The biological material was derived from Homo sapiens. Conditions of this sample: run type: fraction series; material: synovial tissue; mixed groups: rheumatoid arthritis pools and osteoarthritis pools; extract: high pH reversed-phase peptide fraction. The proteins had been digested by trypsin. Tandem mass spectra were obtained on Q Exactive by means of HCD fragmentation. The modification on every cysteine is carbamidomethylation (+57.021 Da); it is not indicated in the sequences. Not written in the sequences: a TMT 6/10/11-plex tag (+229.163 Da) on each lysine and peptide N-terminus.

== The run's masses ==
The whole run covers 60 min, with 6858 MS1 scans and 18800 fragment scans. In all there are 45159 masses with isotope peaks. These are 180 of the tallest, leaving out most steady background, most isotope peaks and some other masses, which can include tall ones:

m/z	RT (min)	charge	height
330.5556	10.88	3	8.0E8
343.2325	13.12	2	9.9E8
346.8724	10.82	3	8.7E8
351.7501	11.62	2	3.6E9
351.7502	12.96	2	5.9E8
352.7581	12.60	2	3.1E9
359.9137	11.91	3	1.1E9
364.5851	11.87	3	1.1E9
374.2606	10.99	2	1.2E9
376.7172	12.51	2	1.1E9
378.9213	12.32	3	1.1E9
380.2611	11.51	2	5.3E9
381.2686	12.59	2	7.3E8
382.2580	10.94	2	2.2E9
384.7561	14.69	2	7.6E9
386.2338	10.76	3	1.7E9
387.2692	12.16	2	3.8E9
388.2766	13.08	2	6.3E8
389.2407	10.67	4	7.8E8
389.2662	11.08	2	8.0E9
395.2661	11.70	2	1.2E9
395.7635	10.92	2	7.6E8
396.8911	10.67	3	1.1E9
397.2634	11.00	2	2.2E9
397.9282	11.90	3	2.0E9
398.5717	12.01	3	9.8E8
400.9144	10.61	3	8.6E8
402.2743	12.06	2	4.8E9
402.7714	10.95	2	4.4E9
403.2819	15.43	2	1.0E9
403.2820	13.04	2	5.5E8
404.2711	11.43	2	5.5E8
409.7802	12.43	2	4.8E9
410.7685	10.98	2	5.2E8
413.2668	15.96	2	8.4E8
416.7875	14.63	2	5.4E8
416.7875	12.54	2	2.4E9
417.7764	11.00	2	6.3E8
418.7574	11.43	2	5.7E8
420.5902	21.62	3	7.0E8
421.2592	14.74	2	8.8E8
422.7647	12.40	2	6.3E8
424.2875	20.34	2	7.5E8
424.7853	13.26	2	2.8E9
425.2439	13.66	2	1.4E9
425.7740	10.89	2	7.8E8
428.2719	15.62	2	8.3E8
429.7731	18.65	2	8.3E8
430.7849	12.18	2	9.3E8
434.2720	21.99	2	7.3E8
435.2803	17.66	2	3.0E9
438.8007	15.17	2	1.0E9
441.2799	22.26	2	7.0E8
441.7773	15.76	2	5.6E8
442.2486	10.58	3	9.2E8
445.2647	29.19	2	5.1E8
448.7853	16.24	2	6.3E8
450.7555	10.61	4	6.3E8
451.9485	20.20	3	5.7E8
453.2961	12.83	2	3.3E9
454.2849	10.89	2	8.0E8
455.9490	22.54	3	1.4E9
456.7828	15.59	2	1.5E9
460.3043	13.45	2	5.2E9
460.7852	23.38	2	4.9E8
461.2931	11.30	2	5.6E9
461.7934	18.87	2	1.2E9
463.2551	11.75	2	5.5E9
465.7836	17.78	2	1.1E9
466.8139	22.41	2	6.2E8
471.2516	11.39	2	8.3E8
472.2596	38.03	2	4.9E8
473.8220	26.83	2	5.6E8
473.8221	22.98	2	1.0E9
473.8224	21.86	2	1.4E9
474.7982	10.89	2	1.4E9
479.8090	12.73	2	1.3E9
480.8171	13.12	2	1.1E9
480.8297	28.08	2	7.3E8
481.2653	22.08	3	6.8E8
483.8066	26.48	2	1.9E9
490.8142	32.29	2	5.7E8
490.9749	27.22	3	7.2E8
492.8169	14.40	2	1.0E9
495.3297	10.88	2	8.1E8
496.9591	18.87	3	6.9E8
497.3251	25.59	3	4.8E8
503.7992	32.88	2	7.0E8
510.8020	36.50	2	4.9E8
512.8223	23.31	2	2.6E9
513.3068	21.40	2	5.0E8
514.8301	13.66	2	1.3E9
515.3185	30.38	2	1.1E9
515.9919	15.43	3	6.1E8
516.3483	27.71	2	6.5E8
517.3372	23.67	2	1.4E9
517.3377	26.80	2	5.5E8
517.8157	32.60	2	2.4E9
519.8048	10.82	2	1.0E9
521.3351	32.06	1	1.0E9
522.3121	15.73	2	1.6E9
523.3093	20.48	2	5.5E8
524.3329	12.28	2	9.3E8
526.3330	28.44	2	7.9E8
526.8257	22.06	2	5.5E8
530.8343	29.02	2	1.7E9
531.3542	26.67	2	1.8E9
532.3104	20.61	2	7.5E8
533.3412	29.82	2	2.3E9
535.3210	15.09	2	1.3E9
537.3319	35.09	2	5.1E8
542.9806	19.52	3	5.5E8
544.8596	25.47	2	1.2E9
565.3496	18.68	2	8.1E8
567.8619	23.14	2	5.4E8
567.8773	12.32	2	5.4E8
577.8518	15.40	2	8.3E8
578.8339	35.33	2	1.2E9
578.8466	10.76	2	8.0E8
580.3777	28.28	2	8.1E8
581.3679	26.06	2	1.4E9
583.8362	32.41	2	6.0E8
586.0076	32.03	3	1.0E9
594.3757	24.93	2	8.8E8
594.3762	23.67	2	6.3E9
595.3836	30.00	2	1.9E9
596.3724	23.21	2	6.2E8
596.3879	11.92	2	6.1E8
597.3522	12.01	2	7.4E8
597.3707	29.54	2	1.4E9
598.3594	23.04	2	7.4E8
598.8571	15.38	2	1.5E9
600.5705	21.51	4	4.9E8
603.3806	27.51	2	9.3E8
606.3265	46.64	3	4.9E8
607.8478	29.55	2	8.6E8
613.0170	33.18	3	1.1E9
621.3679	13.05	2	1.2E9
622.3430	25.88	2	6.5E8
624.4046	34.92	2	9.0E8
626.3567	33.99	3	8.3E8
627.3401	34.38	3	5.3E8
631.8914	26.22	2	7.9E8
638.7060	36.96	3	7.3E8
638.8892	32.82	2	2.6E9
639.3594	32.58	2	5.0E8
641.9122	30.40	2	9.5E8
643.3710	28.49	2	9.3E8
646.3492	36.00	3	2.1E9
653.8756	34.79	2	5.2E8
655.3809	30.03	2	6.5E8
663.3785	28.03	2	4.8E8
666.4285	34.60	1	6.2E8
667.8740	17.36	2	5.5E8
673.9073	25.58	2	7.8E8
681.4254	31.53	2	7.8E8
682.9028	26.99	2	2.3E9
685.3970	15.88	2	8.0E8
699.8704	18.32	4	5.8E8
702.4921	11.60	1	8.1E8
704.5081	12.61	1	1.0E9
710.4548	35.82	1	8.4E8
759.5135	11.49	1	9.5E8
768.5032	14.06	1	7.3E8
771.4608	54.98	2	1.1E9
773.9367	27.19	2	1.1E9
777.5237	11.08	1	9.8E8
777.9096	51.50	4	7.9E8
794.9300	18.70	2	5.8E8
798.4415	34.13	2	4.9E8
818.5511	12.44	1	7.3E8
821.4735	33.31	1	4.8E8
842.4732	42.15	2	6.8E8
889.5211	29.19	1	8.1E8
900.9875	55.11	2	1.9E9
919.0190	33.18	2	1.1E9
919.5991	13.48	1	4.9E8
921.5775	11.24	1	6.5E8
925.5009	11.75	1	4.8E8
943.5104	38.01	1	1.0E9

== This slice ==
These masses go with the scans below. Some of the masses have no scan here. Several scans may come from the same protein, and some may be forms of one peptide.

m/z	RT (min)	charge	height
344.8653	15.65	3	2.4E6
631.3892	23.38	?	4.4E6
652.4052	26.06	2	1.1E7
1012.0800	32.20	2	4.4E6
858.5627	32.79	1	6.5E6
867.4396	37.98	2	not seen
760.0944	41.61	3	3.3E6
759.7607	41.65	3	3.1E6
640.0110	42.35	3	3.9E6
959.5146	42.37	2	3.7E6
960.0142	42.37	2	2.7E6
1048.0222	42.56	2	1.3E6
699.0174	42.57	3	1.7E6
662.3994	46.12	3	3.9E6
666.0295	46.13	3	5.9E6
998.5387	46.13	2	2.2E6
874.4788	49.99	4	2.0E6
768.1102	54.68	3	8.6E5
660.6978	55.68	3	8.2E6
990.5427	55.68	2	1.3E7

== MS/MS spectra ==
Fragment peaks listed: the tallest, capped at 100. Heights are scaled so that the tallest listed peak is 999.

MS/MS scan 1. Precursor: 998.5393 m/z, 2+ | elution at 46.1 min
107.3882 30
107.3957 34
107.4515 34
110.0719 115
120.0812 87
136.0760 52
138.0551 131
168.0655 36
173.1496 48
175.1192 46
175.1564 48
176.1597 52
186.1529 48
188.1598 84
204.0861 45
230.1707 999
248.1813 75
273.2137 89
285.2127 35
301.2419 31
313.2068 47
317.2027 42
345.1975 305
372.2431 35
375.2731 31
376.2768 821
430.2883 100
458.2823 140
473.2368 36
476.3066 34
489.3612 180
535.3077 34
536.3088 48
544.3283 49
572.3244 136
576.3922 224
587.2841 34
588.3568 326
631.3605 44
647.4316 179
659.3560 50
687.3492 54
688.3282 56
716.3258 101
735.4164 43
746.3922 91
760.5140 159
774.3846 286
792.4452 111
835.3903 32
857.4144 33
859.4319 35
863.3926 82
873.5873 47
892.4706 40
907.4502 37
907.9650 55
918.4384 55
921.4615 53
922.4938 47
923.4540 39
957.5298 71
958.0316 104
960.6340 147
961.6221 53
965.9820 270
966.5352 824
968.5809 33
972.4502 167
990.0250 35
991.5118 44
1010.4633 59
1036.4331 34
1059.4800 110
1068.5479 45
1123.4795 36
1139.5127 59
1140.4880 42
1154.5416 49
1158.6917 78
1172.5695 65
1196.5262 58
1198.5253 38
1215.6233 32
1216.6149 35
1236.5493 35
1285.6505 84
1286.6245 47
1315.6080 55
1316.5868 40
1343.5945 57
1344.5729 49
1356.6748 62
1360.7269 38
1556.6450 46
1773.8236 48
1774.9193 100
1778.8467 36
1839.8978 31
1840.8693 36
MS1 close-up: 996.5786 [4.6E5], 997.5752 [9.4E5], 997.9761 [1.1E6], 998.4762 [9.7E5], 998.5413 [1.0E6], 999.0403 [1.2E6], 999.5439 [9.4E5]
Peak assignments: cleaved tag (230.1707); a1 (317.2027); b1 (345.1975); y1 (376.2768); a2 (430.2883); b2 (458.2823); y2 (489.3612); a3 (544.3283); b3 (572.3244); y3 (576.3922); a4 (631.3605); y4 (647.4316); b4 (659.3560); a5 (746.3922); y5 (760.5140); b5 (774.3846); y7 (960.6340); precursor-CH4SO^2 (966.5352); b7-CH4SO (972.4502); precursor-NH3^2 (990.0250); b8-CH4SO (1059.4800); b8 (1123.4795); y9-CH4SO (1158.6917); b9-CH4SO (1172.5695); b10-CH4SO (1285.6505)
Candidate peptides:
* DLNSDM[+15.9949]DSILASLK (0.99)

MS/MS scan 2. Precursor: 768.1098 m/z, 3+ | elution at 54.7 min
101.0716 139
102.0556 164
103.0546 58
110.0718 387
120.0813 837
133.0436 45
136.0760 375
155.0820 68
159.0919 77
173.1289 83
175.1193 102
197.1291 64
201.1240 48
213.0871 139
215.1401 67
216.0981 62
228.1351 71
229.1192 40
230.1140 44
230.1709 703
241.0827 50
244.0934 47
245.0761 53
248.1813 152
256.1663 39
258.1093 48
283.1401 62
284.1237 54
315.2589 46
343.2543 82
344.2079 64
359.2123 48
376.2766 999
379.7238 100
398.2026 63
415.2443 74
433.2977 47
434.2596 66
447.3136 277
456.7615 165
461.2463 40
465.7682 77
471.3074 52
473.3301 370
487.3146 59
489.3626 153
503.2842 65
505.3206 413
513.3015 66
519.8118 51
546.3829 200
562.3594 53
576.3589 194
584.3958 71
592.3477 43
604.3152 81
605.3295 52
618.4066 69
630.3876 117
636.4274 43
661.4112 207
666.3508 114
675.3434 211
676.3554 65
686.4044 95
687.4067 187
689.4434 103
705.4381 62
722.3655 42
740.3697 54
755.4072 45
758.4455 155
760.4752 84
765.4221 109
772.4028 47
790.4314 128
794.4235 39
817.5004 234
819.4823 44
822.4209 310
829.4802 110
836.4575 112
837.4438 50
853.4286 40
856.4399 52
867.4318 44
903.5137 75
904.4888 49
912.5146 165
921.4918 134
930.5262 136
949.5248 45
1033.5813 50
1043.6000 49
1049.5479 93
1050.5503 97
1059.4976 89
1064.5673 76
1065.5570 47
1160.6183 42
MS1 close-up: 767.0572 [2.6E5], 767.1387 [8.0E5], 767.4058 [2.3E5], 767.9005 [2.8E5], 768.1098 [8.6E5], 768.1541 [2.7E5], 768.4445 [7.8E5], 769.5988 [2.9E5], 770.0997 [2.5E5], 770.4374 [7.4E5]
Peak assignments: imm. E (102.0556); imm. F (120.0813); int(VGA) (228.1351); cleaved tag (230.1709); int(VGV) (256.1663); y1 (376.2766); b2 (434.2596); y2 (447.3136); b3-H2O (513.3015); y3 (546.3829); b4 (630.3876); y4 (661.4112); b5 (687.4067); b6 (758.4455); y5 (760.4752); y6 (817.5004); b7 (829.4802); b8-H2O (912.5146); b8 (930.5262); b9 (1043.6000)
Candidate peptides:
* GFPVGAATLVDEVGVDVAK (0.99)

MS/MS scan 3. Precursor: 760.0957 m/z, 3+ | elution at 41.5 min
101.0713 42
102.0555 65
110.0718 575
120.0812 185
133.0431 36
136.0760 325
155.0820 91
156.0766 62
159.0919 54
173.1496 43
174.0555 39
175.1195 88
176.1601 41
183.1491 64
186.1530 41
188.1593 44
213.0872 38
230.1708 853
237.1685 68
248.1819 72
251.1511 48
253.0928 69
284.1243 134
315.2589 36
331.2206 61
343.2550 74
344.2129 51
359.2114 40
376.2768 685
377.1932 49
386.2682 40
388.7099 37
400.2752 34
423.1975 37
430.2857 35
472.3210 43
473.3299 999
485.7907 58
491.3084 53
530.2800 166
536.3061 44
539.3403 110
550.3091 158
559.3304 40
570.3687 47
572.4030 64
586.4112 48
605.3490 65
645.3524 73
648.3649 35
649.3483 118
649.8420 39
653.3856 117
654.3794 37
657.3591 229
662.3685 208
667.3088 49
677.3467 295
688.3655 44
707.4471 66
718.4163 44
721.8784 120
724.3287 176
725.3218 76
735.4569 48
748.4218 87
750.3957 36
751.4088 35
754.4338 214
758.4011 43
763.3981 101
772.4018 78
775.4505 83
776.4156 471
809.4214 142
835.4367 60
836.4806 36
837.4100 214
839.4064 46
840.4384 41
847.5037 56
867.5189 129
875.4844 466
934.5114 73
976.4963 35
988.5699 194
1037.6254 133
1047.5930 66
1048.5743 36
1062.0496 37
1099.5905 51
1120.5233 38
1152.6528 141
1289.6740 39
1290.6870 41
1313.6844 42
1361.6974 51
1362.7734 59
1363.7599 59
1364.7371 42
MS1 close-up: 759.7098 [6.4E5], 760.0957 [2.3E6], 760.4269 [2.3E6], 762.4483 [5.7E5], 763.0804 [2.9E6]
Peak assignments: imm. E (102.0555); imm. H (110.0718); imm. F (120.0812); imm. Y (136.0760); cleaved tag (230.1708); y1 (376.2768); int(IHN[+0.9840]G) (423.1975); b3 (530.2800); y2 (539.3403); y9^2 (645.3524); b10^2 (649.3483); y3 (653.3856); b4 (677.3467); a5 (748.4218); y4 (754.4338); b5-H2O (758.4011); b5 (776.4156); y5 (867.5189); b6 (875.4844); b7 (988.5699); y7 (1037.6254); y8 (1152.6528)
Candidate peptides:
* GNEFVVIHN[+0.9840]GIITNYK isolated at M+1 (0.90)

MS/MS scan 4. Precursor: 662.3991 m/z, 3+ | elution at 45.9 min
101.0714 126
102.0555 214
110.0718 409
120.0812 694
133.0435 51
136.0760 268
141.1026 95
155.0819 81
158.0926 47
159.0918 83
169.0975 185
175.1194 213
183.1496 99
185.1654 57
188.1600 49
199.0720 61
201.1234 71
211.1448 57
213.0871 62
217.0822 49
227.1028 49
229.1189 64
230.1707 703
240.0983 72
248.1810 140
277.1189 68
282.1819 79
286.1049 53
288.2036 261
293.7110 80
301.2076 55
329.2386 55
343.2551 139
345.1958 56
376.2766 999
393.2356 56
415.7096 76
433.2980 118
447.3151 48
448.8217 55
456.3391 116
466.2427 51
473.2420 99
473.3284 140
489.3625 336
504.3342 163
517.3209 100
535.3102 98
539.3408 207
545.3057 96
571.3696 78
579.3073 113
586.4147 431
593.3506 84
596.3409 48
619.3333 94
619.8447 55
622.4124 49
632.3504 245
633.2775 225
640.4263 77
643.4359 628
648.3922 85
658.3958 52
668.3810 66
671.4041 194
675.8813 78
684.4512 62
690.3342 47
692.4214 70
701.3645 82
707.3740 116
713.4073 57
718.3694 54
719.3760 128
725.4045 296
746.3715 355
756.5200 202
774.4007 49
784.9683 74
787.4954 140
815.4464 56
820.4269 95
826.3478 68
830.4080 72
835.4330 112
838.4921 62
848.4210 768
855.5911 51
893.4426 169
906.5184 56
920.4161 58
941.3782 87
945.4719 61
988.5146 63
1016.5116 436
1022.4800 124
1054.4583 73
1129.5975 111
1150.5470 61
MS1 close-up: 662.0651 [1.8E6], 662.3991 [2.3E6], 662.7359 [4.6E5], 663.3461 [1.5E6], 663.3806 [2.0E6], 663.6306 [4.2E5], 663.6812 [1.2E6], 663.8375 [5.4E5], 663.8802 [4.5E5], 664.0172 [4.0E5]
Peak assignments: imm. E (102.0555); imm. H (110.0718); cleaved tag (230.1707); b1 (345.1958); y1 (376.2766); a3 (517.3209); b3 (545.3057); b4 (632.3504); b5-H2O (701.3645); b5 (719.3760); a6 (820.4269); b6-H2O (830.4080); b6 (848.4210); b7 (945.4719)
Candidate peptides:
* DLSSSEPVHAKK (0.70)
Looks chimeric with: YWQQVIDMNDYQR [z=3] - y1 (175.1194); y3 (466.2427); b3 (707.3740); y6 (826.3478); b4 (835.4330); y7 (941.3782); y8 (1054.4583)

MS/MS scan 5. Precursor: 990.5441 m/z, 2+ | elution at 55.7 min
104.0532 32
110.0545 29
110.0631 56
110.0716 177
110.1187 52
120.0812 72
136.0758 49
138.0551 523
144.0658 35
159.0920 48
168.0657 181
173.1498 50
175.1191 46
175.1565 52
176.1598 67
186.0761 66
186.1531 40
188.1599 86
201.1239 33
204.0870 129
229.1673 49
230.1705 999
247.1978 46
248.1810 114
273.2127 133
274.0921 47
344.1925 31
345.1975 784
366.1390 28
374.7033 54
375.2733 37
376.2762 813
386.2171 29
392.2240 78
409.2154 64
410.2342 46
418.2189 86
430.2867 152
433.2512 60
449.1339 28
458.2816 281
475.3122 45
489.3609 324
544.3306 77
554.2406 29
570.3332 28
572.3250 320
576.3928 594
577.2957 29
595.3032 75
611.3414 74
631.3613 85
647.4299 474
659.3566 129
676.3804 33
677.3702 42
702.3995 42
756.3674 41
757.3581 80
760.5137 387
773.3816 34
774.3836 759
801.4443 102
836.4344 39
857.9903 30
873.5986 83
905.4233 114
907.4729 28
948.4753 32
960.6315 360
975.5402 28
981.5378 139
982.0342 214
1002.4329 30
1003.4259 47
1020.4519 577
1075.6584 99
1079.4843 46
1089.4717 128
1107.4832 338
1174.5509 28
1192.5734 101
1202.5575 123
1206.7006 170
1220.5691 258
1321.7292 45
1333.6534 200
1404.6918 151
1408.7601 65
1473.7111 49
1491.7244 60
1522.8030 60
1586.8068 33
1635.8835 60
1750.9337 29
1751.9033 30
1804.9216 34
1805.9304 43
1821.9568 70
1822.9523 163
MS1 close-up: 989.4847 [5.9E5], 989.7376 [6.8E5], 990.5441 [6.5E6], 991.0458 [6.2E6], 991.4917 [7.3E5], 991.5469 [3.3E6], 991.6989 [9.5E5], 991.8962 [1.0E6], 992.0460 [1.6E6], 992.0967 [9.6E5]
Compared with scan 1, this peptide measures about 15.99 Da lighter. Shared peaks include that scan's b4, b5, y1, y2, y3, y4, y5 and y7. Shifted by that mass: that scan's b8 to 1107.4832.
Peak assignments: imm. M (104.0532); int(SI) (201.1239); cleaved tag (230.1705); b1 (345.1975); y1 (376.2762); a2 (430.2867); int(SDMD) (449.1339); b2 (458.2816); y2 (489.3609); a3 (544.3306); b3 (572.3250); y3 (576.3928); a4 (631.3613); y4 (647.4299); b4 (659.3566); b5-H2O (756.3674); b5-NH3 (757.3581); y5 (760.5137); b5 (774.3836); y6 (873.5986); b6 (905.4233); y7 (960.6315); precursor-H2O^2 (981.5378); precursor-NH3^2 (982.0342); b7-H2O (1002.4329); b7-NH3 (1003.4259); b7 (1020.4519); y8 (1075.6584); a8 (1079.4843); b8-H2O (1089.4717); b8 (1107.4832); a9 (1192.5734); b9-H2O (1202.5575); y9 (1206.7006); b9 (1220.5691); y10 (1321.7292); b10 (1333.6534); b11 (1404.6918); y11 (1408.7601); b12-H2O (1473.7111); b12 (1491.7244); y12 (1522.8030); b13-H2O (1586.8068); y13 (1635.8835)
Candidate peptides:
* DLNSDMDSILASLK (0.99)

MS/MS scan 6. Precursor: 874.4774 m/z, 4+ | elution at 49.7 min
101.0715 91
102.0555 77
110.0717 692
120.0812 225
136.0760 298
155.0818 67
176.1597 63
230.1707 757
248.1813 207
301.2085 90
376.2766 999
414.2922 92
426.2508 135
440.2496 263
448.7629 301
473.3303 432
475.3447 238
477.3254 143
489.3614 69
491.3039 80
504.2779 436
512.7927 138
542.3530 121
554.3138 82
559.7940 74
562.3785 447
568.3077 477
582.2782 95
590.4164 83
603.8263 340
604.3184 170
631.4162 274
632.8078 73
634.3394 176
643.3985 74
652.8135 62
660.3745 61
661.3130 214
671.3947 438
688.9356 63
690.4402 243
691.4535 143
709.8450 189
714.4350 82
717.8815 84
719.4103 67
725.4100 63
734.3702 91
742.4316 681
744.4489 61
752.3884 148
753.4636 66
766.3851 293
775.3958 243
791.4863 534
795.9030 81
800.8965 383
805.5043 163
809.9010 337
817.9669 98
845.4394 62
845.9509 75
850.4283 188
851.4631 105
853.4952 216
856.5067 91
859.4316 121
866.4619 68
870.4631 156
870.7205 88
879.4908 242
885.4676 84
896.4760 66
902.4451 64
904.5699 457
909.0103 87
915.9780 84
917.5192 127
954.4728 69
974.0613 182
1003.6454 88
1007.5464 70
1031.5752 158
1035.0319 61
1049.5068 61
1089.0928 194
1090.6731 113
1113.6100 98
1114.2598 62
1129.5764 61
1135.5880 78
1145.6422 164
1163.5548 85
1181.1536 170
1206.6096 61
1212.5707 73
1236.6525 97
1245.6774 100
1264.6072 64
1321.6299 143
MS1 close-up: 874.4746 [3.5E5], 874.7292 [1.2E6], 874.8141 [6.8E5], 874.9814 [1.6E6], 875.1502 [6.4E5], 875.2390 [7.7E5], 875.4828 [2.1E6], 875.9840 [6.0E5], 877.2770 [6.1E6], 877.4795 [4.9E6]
Peak assignments: imm. Q (101.0715); imm. E (102.0555); imm. H (110.0717); cleaved tag (230.1707); b1 (301.2085); y1 (376.2766); b2 (414.2922); b6^2 (440.2496); b7^2 (504.2779); b3 (542.3530); b8-NH3^2 (559.7940); b8^2 (568.3077); b9^2 (603.8263); a4 (643.3985); b10^2 (660.3745); b4 (671.3947); y4 (690.4402); a5 (714.4350); b11^2 (717.8815); b5-NH3 (725.4100); b5 (742.4316); b12-H2O^2 (766.3851); b12^2 (775.3958); b6 (879.4908); b7 (1007.5464)
Candidate peptides:
* ALQEAHQQALDDLQAEEDKVNSLNK (0.98)

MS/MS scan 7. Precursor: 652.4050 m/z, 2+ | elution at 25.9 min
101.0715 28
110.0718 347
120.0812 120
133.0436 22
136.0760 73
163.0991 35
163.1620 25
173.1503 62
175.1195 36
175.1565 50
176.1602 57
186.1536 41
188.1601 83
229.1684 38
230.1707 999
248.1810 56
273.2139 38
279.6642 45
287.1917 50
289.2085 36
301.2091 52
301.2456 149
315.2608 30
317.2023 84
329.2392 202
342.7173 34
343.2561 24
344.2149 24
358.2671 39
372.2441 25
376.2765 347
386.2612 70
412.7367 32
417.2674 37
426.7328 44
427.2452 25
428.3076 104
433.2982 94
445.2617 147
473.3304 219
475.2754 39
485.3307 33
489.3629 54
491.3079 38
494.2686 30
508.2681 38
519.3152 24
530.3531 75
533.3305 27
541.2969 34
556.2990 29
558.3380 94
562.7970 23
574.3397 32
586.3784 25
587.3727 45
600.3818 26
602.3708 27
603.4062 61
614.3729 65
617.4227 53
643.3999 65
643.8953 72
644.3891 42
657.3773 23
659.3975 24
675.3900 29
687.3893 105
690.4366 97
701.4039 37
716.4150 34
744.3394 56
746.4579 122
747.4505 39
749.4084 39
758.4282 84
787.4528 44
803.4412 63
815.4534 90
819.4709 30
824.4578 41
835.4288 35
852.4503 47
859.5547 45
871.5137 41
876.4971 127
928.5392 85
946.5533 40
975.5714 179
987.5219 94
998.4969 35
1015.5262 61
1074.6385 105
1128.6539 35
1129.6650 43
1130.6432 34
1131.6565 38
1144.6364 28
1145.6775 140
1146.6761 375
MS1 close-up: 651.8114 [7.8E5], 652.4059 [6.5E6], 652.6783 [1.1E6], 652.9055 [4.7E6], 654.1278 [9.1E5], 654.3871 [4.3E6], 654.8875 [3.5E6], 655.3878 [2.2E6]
Peak assignments: cleaved tag (230.1707); a1 (301.2456); b1 (329.2392); y1-H2O (358.2671); y1 (376.2765); b2 (428.3076); y2 (489.3629); a4 (586.3784); b4 (614.3729); precursor-H2O^2 (643.3999); precursor-NH3^2 (643.8953); y5 (690.4366); y6 (747.4505); b6 (758.4282); a7 (787.4528); b7 (815.4534); y7 (876.4971); b8 (928.5392); y8 (975.5714)
Candidate peptides:
* VVEGGSGLK (0.70)
* VVEGSGGLK (0.25)
The order of two neighbouring residues is in doubt.

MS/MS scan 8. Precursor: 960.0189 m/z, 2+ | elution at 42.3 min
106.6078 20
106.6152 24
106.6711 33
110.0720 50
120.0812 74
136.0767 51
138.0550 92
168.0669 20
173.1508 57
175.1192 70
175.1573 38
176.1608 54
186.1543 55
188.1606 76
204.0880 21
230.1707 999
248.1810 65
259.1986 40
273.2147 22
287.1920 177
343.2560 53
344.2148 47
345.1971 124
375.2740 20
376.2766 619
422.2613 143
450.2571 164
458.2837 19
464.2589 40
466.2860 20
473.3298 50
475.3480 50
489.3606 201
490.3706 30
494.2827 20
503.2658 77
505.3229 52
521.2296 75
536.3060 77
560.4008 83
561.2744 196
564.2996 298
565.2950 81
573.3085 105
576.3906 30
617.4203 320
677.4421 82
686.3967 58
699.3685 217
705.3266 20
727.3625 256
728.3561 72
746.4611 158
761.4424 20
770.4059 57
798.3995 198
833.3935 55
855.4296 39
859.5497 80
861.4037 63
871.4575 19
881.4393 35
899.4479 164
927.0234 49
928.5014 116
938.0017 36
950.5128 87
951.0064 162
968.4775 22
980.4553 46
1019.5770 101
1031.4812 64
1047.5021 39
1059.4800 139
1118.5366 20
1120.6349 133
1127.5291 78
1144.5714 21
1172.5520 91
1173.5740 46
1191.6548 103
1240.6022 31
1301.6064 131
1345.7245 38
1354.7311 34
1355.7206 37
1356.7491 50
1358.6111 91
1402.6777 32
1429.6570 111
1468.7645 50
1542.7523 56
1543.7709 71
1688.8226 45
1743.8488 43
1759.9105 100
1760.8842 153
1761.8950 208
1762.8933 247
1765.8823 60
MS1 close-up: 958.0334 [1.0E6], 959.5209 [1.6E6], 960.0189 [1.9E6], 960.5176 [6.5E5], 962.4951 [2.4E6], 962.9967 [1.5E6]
Peak assignments: imm. Y (136.0767); cleaved tag (230.1707); a1 (259.1986); b1 (287.1920); y1 (376.2766); a2 (422.2613); b2 (450.2571); y2 (489.3606); a3 (536.3060); y3 (560.4008); b3 (564.2996); y4 (617.4203); a4 (699.3685); b4 (727.3625); y5 (746.4611); a5 (770.4059); b5 (798.3995); y6 (859.5497); a6 (871.4575); b6-H2O (881.4393); b6 (899.4479); precursor-H2O^2 (950.5128); precursor-NH3^2 (951.0064); y7 (1019.5770); a7 (1031.4812); b7 (1059.4800); y8 (1120.6349); a8 (1144.5714); b8 (1172.5520); y9 (1191.6548); b9 (1301.6064); y10 (1354.7311); b11 (1429.6570); y11 (1468.7645); b12 (1542.7523)
Candidate peptides:
* GYNYATCLEGALK isolated at M+1 (0.99)

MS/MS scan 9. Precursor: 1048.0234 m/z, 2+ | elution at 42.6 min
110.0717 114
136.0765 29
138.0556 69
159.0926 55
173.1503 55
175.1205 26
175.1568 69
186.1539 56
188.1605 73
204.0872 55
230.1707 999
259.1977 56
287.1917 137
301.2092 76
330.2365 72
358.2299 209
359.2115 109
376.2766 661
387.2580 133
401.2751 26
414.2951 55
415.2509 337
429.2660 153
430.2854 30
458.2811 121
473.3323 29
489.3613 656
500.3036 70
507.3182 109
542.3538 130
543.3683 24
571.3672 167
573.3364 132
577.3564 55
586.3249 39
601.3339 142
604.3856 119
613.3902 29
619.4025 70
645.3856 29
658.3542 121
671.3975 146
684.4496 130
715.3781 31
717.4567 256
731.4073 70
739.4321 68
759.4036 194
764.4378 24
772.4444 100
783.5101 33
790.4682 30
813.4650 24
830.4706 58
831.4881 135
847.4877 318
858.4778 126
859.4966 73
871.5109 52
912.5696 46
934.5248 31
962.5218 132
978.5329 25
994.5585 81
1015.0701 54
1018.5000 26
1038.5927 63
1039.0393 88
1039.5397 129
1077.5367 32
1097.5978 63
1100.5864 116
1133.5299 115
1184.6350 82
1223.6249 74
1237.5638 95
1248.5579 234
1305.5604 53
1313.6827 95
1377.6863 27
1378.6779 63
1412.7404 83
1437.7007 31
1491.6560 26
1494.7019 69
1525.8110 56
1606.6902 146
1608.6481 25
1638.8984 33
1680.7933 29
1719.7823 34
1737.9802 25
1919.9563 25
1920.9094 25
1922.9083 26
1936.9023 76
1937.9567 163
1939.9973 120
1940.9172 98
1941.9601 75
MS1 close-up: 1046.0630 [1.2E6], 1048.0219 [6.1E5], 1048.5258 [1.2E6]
Peak assignments: imm. W (159.0926); cleaved tag (230.1707); a1 (259.1977); b1 (287.1917); y1 (376.2766); a2 (387.2580); b2 (415.2509); y2 (489.3613); a3 (573.3364); b3 (601.3339); y3 (604.3856); b4 (658.3542); a5 (731.4073); b5 (759.4036); y4-H2O (772.4444); y4 (790.4682); y5-NH3 (830.4706); y5 (847.4877); b6 (858.4778); y6 (962.5218); b7 (1018.5000); y7 (1077.5367); b8 (1133.5299); y8 (1237.5638); b9 (1248.5579); b10 (1305.5604); y10 (1437.7007); b11 (1491.6560); y11 (1494.7019); b12 (1606.6902); y12 (1680.7933); b13 (1719.7823)
Candidate peptides:
* GQWGTVCDDGWDIK (0.99)

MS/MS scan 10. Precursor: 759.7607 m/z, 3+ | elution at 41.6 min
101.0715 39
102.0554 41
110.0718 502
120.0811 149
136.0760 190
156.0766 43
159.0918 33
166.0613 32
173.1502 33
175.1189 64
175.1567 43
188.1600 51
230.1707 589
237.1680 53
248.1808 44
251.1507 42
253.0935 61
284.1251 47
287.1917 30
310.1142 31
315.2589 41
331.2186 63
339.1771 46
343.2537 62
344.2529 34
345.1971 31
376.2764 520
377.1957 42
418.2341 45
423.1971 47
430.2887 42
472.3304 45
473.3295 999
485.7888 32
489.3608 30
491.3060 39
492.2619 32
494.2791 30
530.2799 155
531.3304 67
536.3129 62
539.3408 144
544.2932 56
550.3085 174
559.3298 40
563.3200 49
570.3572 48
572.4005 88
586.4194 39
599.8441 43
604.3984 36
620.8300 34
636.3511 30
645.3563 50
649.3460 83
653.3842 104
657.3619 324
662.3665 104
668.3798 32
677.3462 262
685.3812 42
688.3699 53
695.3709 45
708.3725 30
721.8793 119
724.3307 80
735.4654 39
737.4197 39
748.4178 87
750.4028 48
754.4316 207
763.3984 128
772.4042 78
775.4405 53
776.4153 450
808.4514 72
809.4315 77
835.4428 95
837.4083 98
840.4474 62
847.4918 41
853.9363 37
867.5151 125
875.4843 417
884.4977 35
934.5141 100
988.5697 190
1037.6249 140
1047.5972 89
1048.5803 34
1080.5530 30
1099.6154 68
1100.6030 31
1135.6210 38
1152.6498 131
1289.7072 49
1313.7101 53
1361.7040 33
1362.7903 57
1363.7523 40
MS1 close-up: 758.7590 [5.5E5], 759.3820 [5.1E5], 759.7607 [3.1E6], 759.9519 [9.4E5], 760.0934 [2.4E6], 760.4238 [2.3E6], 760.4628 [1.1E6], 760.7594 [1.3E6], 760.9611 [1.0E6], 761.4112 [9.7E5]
Peak assignments: imm. E (102.0554); imm. H (110.0718); imm. F (120.0811); imm. Y (136.0760); cleaved tag (230.1707); int(IH) (251.1507); int(HN[+0.9840]) (253.0935); b1 (287.1917); int(HN[+0.9840]G) (310.1142); y1 (376.2764); int(IHN[+0.9840]G) (423.1971); b3 (530.2799); y2 (539.3408); b8^2 (563.3200); b9^2 (620.8300); y3-NH3 (636.3511); y9^2 (645.3563); b10^2 (649.3460); y3 (653.3842); b4 (677.3462); a5 (748.4178); y4 (754.4316); b5 (776.4153); a6 (847.4918); y5 (867.5151); b6 (875.4843); b7 (988.5697); y7 (1037.6249); y8-NH3 (1135.6210); y8 (1152.6498); y9 (1289.7072)
Candidate peptides:
* GNEFVVIHN[+0.9840]GIITNYK (0.99)

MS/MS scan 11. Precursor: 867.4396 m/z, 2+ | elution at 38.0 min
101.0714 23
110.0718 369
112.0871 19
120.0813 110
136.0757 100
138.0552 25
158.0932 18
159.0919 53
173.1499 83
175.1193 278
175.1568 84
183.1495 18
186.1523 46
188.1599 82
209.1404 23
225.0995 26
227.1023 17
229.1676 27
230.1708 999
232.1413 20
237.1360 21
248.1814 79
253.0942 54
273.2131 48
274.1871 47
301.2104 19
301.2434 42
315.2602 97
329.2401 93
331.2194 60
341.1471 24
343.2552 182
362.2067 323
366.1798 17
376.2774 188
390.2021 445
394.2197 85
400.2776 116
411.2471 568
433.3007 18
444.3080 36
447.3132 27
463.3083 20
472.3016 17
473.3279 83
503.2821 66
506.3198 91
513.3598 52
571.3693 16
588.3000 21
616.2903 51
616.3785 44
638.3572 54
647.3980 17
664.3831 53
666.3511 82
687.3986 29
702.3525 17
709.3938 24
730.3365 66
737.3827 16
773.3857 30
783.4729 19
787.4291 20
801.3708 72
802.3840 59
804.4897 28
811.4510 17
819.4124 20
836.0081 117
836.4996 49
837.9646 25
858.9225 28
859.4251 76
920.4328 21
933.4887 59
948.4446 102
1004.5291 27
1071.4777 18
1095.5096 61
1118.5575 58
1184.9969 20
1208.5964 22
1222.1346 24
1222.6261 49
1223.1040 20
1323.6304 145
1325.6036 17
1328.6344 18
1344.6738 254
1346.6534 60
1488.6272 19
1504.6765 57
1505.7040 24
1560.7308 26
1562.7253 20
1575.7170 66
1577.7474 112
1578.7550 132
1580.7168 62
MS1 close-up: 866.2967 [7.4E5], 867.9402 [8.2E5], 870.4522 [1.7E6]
Peak assignments: imm. H (110.0718); imm. R-NH3 (112.0871); imm. F (120.0813); y1-NH3 (158.0932); y1 (175.1193); int(HV-CO) (209.1404); int(DH-CO) (225.0995); int(PE) (227.1023); cleaved tag (230.1708); int(HV) (237.1360); int(DH) (253.0942); y2 (274.1871); int(PEN) (341.1471); a1 (362.2067); int(AFF) (366.1798); b1 (390.2021); y3-NH3 (394.2197); y3 (411.2471); a3 (588.3000); b3 (616.2903); b4 (730.3365); a5 (773.3857); b5 (801.3708); precursor-NH3^2 (858.9225); y7 (933.4887); b6 (948.4446); y8 (1004.5291); b7 (1095.5096); y9 (1118.5575); b8 (1208.5964); b9 (1323.6304); y11 (1344.6738)
Candidate peptides:
* CPENAFFLDHVR (0.99)

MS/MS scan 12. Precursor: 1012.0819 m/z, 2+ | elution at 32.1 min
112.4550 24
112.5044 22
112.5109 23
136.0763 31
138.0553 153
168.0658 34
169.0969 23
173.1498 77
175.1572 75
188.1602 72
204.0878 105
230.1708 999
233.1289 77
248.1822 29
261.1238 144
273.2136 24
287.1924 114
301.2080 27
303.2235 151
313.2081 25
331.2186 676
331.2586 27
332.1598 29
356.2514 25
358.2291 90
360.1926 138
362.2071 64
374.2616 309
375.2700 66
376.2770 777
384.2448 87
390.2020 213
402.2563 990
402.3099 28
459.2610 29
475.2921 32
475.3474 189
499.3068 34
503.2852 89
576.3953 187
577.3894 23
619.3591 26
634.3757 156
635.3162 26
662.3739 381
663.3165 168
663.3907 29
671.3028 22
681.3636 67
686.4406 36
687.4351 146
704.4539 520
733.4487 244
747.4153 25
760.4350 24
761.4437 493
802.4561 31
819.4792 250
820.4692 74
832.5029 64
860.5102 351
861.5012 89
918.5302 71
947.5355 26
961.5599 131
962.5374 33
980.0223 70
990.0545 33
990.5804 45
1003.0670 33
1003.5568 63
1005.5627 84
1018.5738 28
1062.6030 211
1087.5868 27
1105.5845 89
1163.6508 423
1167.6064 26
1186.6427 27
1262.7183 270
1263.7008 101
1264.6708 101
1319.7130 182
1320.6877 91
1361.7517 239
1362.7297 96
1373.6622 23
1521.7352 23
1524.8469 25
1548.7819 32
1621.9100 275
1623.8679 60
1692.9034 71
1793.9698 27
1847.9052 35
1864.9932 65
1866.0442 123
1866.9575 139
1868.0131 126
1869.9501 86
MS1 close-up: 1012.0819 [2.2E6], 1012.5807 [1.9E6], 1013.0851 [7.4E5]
Peak assignments: imm. Y (136.0763); int(AP) (169.0969); cleaved tag (230.1708); int(PY-CO) (233.1289); int(PY) (261.1238); a1 (303.2235); b1 (331.2186); int(APY) (332.1598); int(PYV) (360.1926); int(YVV) (362.2071); a2 (374.2616); y1 (376.2770); b2-H2O (384.2448); b2 (402.2563); int(PYVV) (459.2610); y2 (475.3474); b3 (499.3068); y7^2 (503.2852); y3 (576.3953); a4 (634.3757); b4 (662.3739); y4-H2O (686.4406); y4-NH3 (687.4351); y4 (704.4539); a5 (733.4487); b5 (761.4437); y5-NH3 (802.4561); y5 (819.4792); b6 (860.5102); b7 (961.5599); a8 (990.5804); precursor-H2O^2 (1003.0670); precursor-NH3^2 (1003.5568); y7 (1005.5627); b8 (1018.5738); y8 (1062.6030); b9-H2O (1087.5868); y9 (1163.6508); y10 (1262.7183); b11 (1319.7130); y12 (1524.8469); y13 (1621.9100)
Candidate peptides:
* TAPYVVTGSVDQTVK (0.99)

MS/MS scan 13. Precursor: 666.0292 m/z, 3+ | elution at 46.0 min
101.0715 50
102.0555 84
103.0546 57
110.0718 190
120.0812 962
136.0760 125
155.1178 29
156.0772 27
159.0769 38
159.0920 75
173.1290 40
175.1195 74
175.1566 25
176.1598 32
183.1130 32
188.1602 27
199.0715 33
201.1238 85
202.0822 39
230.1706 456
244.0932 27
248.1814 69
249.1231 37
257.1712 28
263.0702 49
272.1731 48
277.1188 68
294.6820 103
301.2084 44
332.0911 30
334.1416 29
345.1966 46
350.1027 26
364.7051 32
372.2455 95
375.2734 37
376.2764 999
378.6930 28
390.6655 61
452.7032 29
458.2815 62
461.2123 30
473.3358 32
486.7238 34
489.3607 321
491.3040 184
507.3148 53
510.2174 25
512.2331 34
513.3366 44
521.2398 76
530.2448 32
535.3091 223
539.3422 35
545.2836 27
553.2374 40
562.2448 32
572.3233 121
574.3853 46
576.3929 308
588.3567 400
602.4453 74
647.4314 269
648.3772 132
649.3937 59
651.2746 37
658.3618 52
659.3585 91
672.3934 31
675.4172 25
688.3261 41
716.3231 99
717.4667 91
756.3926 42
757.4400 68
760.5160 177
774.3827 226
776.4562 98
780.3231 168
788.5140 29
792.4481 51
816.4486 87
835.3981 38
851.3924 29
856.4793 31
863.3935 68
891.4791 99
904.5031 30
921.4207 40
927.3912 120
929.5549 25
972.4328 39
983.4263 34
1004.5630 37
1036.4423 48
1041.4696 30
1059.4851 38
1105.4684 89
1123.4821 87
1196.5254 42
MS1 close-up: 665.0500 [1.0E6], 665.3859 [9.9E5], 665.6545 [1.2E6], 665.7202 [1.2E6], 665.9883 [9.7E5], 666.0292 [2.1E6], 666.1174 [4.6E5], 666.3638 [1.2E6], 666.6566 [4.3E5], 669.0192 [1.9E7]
The same neutral mass as scan 1, in a different charge state and at about the same time. Recurring here: scan 1's b4, b5, b8, y1, y2, y3, y4 and y5.
Peak assignments: cleaved tag (230.1706); int(SDM[+15.9949]-H2O) (332.0911); b1 (345.1966); int(SDM[+15.9949]) (350.1027); y5-NH3^2 (372.2455); y1 (376.2764); b2 (458.2815); y2 (489.3607); b3 (572.3233); y3 (576.3929); y4 (647.4314); b4 (659.3585); y5 (760.5160); b5 (774.3827); b6 (921.4207); b7 (1036.4423); b8-CH4SO (1059.4851); b8-H2O (1105.4684); b8 (1123.4821)
Candidate peptides:
* DLNSDM[+15.9949]DSILASLK (0.99)

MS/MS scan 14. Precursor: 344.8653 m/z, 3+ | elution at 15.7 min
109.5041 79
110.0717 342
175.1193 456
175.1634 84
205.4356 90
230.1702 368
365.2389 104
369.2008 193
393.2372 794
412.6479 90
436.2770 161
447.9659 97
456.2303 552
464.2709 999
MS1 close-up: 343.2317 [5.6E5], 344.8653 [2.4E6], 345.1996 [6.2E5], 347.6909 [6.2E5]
Peak assignments: imm. H (110.0717); y1 (175.1193); cleaved tag (230.1702); a1 (365.2389); y3 (369.2008); b1 (393.2372); a2 (436.2770); y4 (456.2303); b2 (464.2709)
Candidate peptides:
* YALSGHR (0.98)

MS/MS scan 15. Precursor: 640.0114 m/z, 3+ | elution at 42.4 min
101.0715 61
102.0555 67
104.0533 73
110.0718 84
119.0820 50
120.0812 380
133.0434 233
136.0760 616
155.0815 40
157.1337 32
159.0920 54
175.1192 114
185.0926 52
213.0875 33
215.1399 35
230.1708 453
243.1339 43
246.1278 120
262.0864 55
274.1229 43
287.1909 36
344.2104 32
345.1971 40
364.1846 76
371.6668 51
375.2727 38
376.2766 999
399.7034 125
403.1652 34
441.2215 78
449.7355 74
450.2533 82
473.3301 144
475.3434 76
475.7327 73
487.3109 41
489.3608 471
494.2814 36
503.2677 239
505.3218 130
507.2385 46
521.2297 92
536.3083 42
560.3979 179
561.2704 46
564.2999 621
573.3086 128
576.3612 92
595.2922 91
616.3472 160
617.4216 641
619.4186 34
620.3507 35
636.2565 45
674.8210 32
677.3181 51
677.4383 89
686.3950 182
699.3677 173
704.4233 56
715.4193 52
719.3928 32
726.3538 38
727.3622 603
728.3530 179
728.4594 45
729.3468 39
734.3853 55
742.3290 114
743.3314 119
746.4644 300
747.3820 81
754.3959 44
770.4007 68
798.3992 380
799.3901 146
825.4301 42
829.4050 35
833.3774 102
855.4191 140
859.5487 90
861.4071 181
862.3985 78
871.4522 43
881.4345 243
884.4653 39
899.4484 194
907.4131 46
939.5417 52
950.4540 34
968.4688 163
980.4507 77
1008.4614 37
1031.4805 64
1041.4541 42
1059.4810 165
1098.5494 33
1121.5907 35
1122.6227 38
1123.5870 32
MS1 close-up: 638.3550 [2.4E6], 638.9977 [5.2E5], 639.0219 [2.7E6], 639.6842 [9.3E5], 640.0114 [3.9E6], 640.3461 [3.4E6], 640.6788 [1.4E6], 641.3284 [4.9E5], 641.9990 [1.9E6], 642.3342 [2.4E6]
Peak assignments: imm. E (102.0555); imm. C(cam) (133.0434); imm. Y (136.0760); int(LE-CO) (215.1399); cleaved tag (230.1708); int(LE) (243.1339); int(CL-CO) (246.1278); int(TC) (262.0864); int(CL) (274.1229); b1 (287.1909); y1 (376.2766); int(CLE) (403.1652); b2 (450.2533); y2 (489.3608); a3 (536.3083); y3 (560.3979); b3 (564.2999); y4 (617.4216); a4 (699.3677); b4 (727.3622); y5-H2O (728.4594); y5 (746.4644); a5 (770.4007); b5 (798.3992); y6 (859.5487); a6 (871.4522); b6-H2O (881.4345); b6 (899.4484); a7 (1031.4805); b7 (1059.4810)
Candidate peptides:
* GYNYATCLEGALK (0.99)
Looks chimeric with: GTDIMYTGTLDCWR [z=3] - y1 (175.1192); b3 (503.2677); y3 (521.2297); b4 (616.3472); y4 (636.2565); y7 (907.4131); y8 (1008.4614)

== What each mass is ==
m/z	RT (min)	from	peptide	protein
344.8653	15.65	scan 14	YALSGHR	PAFAH1B1
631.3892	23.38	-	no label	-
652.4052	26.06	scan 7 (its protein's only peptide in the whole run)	VVEGGSGLK (uncertain)	TMEM64, if the peptide is right (rests on one peptide)
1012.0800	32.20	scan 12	TAPYVVTGSVDQTVK	PAFAH1B1
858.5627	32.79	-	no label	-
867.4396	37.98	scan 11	CPENAFFLDHVR	MYO1C
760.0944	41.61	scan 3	GNEFVVIHN[+0.9840]GIITNYK isolated at M+1	GFPT2
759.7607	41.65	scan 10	GNEFVVIHN[+0.9840]GIITNYK	GFPT2
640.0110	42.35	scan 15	GYNYATCLEGALK	GFPT2
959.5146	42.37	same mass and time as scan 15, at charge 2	GYNYATCLEGALK	GFPT2
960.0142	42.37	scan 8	GYNYATCLEGALK isolated at M+1	GFPT2
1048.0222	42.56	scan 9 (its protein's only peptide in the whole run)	GQWGTVCDDGWDIK	CD5L (rests on one peptide)
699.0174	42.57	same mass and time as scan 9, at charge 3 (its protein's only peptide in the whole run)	GQWGTVCDDGWDIK	CD5L (rests on one peptide)
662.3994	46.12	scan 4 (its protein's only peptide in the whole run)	DLSSSEPVHAKK (uncertain)	NOC3L, if the peptide is right (rests on one peptide)
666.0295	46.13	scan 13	DLNSDM[+15.9949]DSILASLK	HADHA
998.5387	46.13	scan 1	DLNSDM[+15.9949]DSILASLK	HADHA
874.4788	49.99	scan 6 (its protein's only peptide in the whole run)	ALQEAHQQALDDLQAEEDKVNSLNK	MYH3 (rests on one peptide)
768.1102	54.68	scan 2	GFPVGAATLVDEVGVDVAK	HADHA
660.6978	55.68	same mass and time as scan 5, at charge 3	DLNSDMDSILASLK	HADHA
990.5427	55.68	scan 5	DLNSDMDSILASLK	HADHA

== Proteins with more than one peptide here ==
- Scans 1, 2, 5 and 13: 2 peptides of Trifunctional enzyme subunit alpha, mitochondrial (HADHA, P40939). These scans cover residues 579-597 and 647-660 of its 763 residues.
- Scans 3, 8, 10 and 15: 2 peptides of Glutamine--fructose-6-phosphate aminotransferase [isomerizing] 2 (GFPT2, O94808). These scans cover residues 112-127 and 547-559 of its 682 residues.
- Scans 12 and 14: 2 peptides of Platelet-activating factor acetylhydrolase IB subunit beta (PAFAH1B1, P43034). These scans cover residues 102-108 and 391-405 of its 410 residues.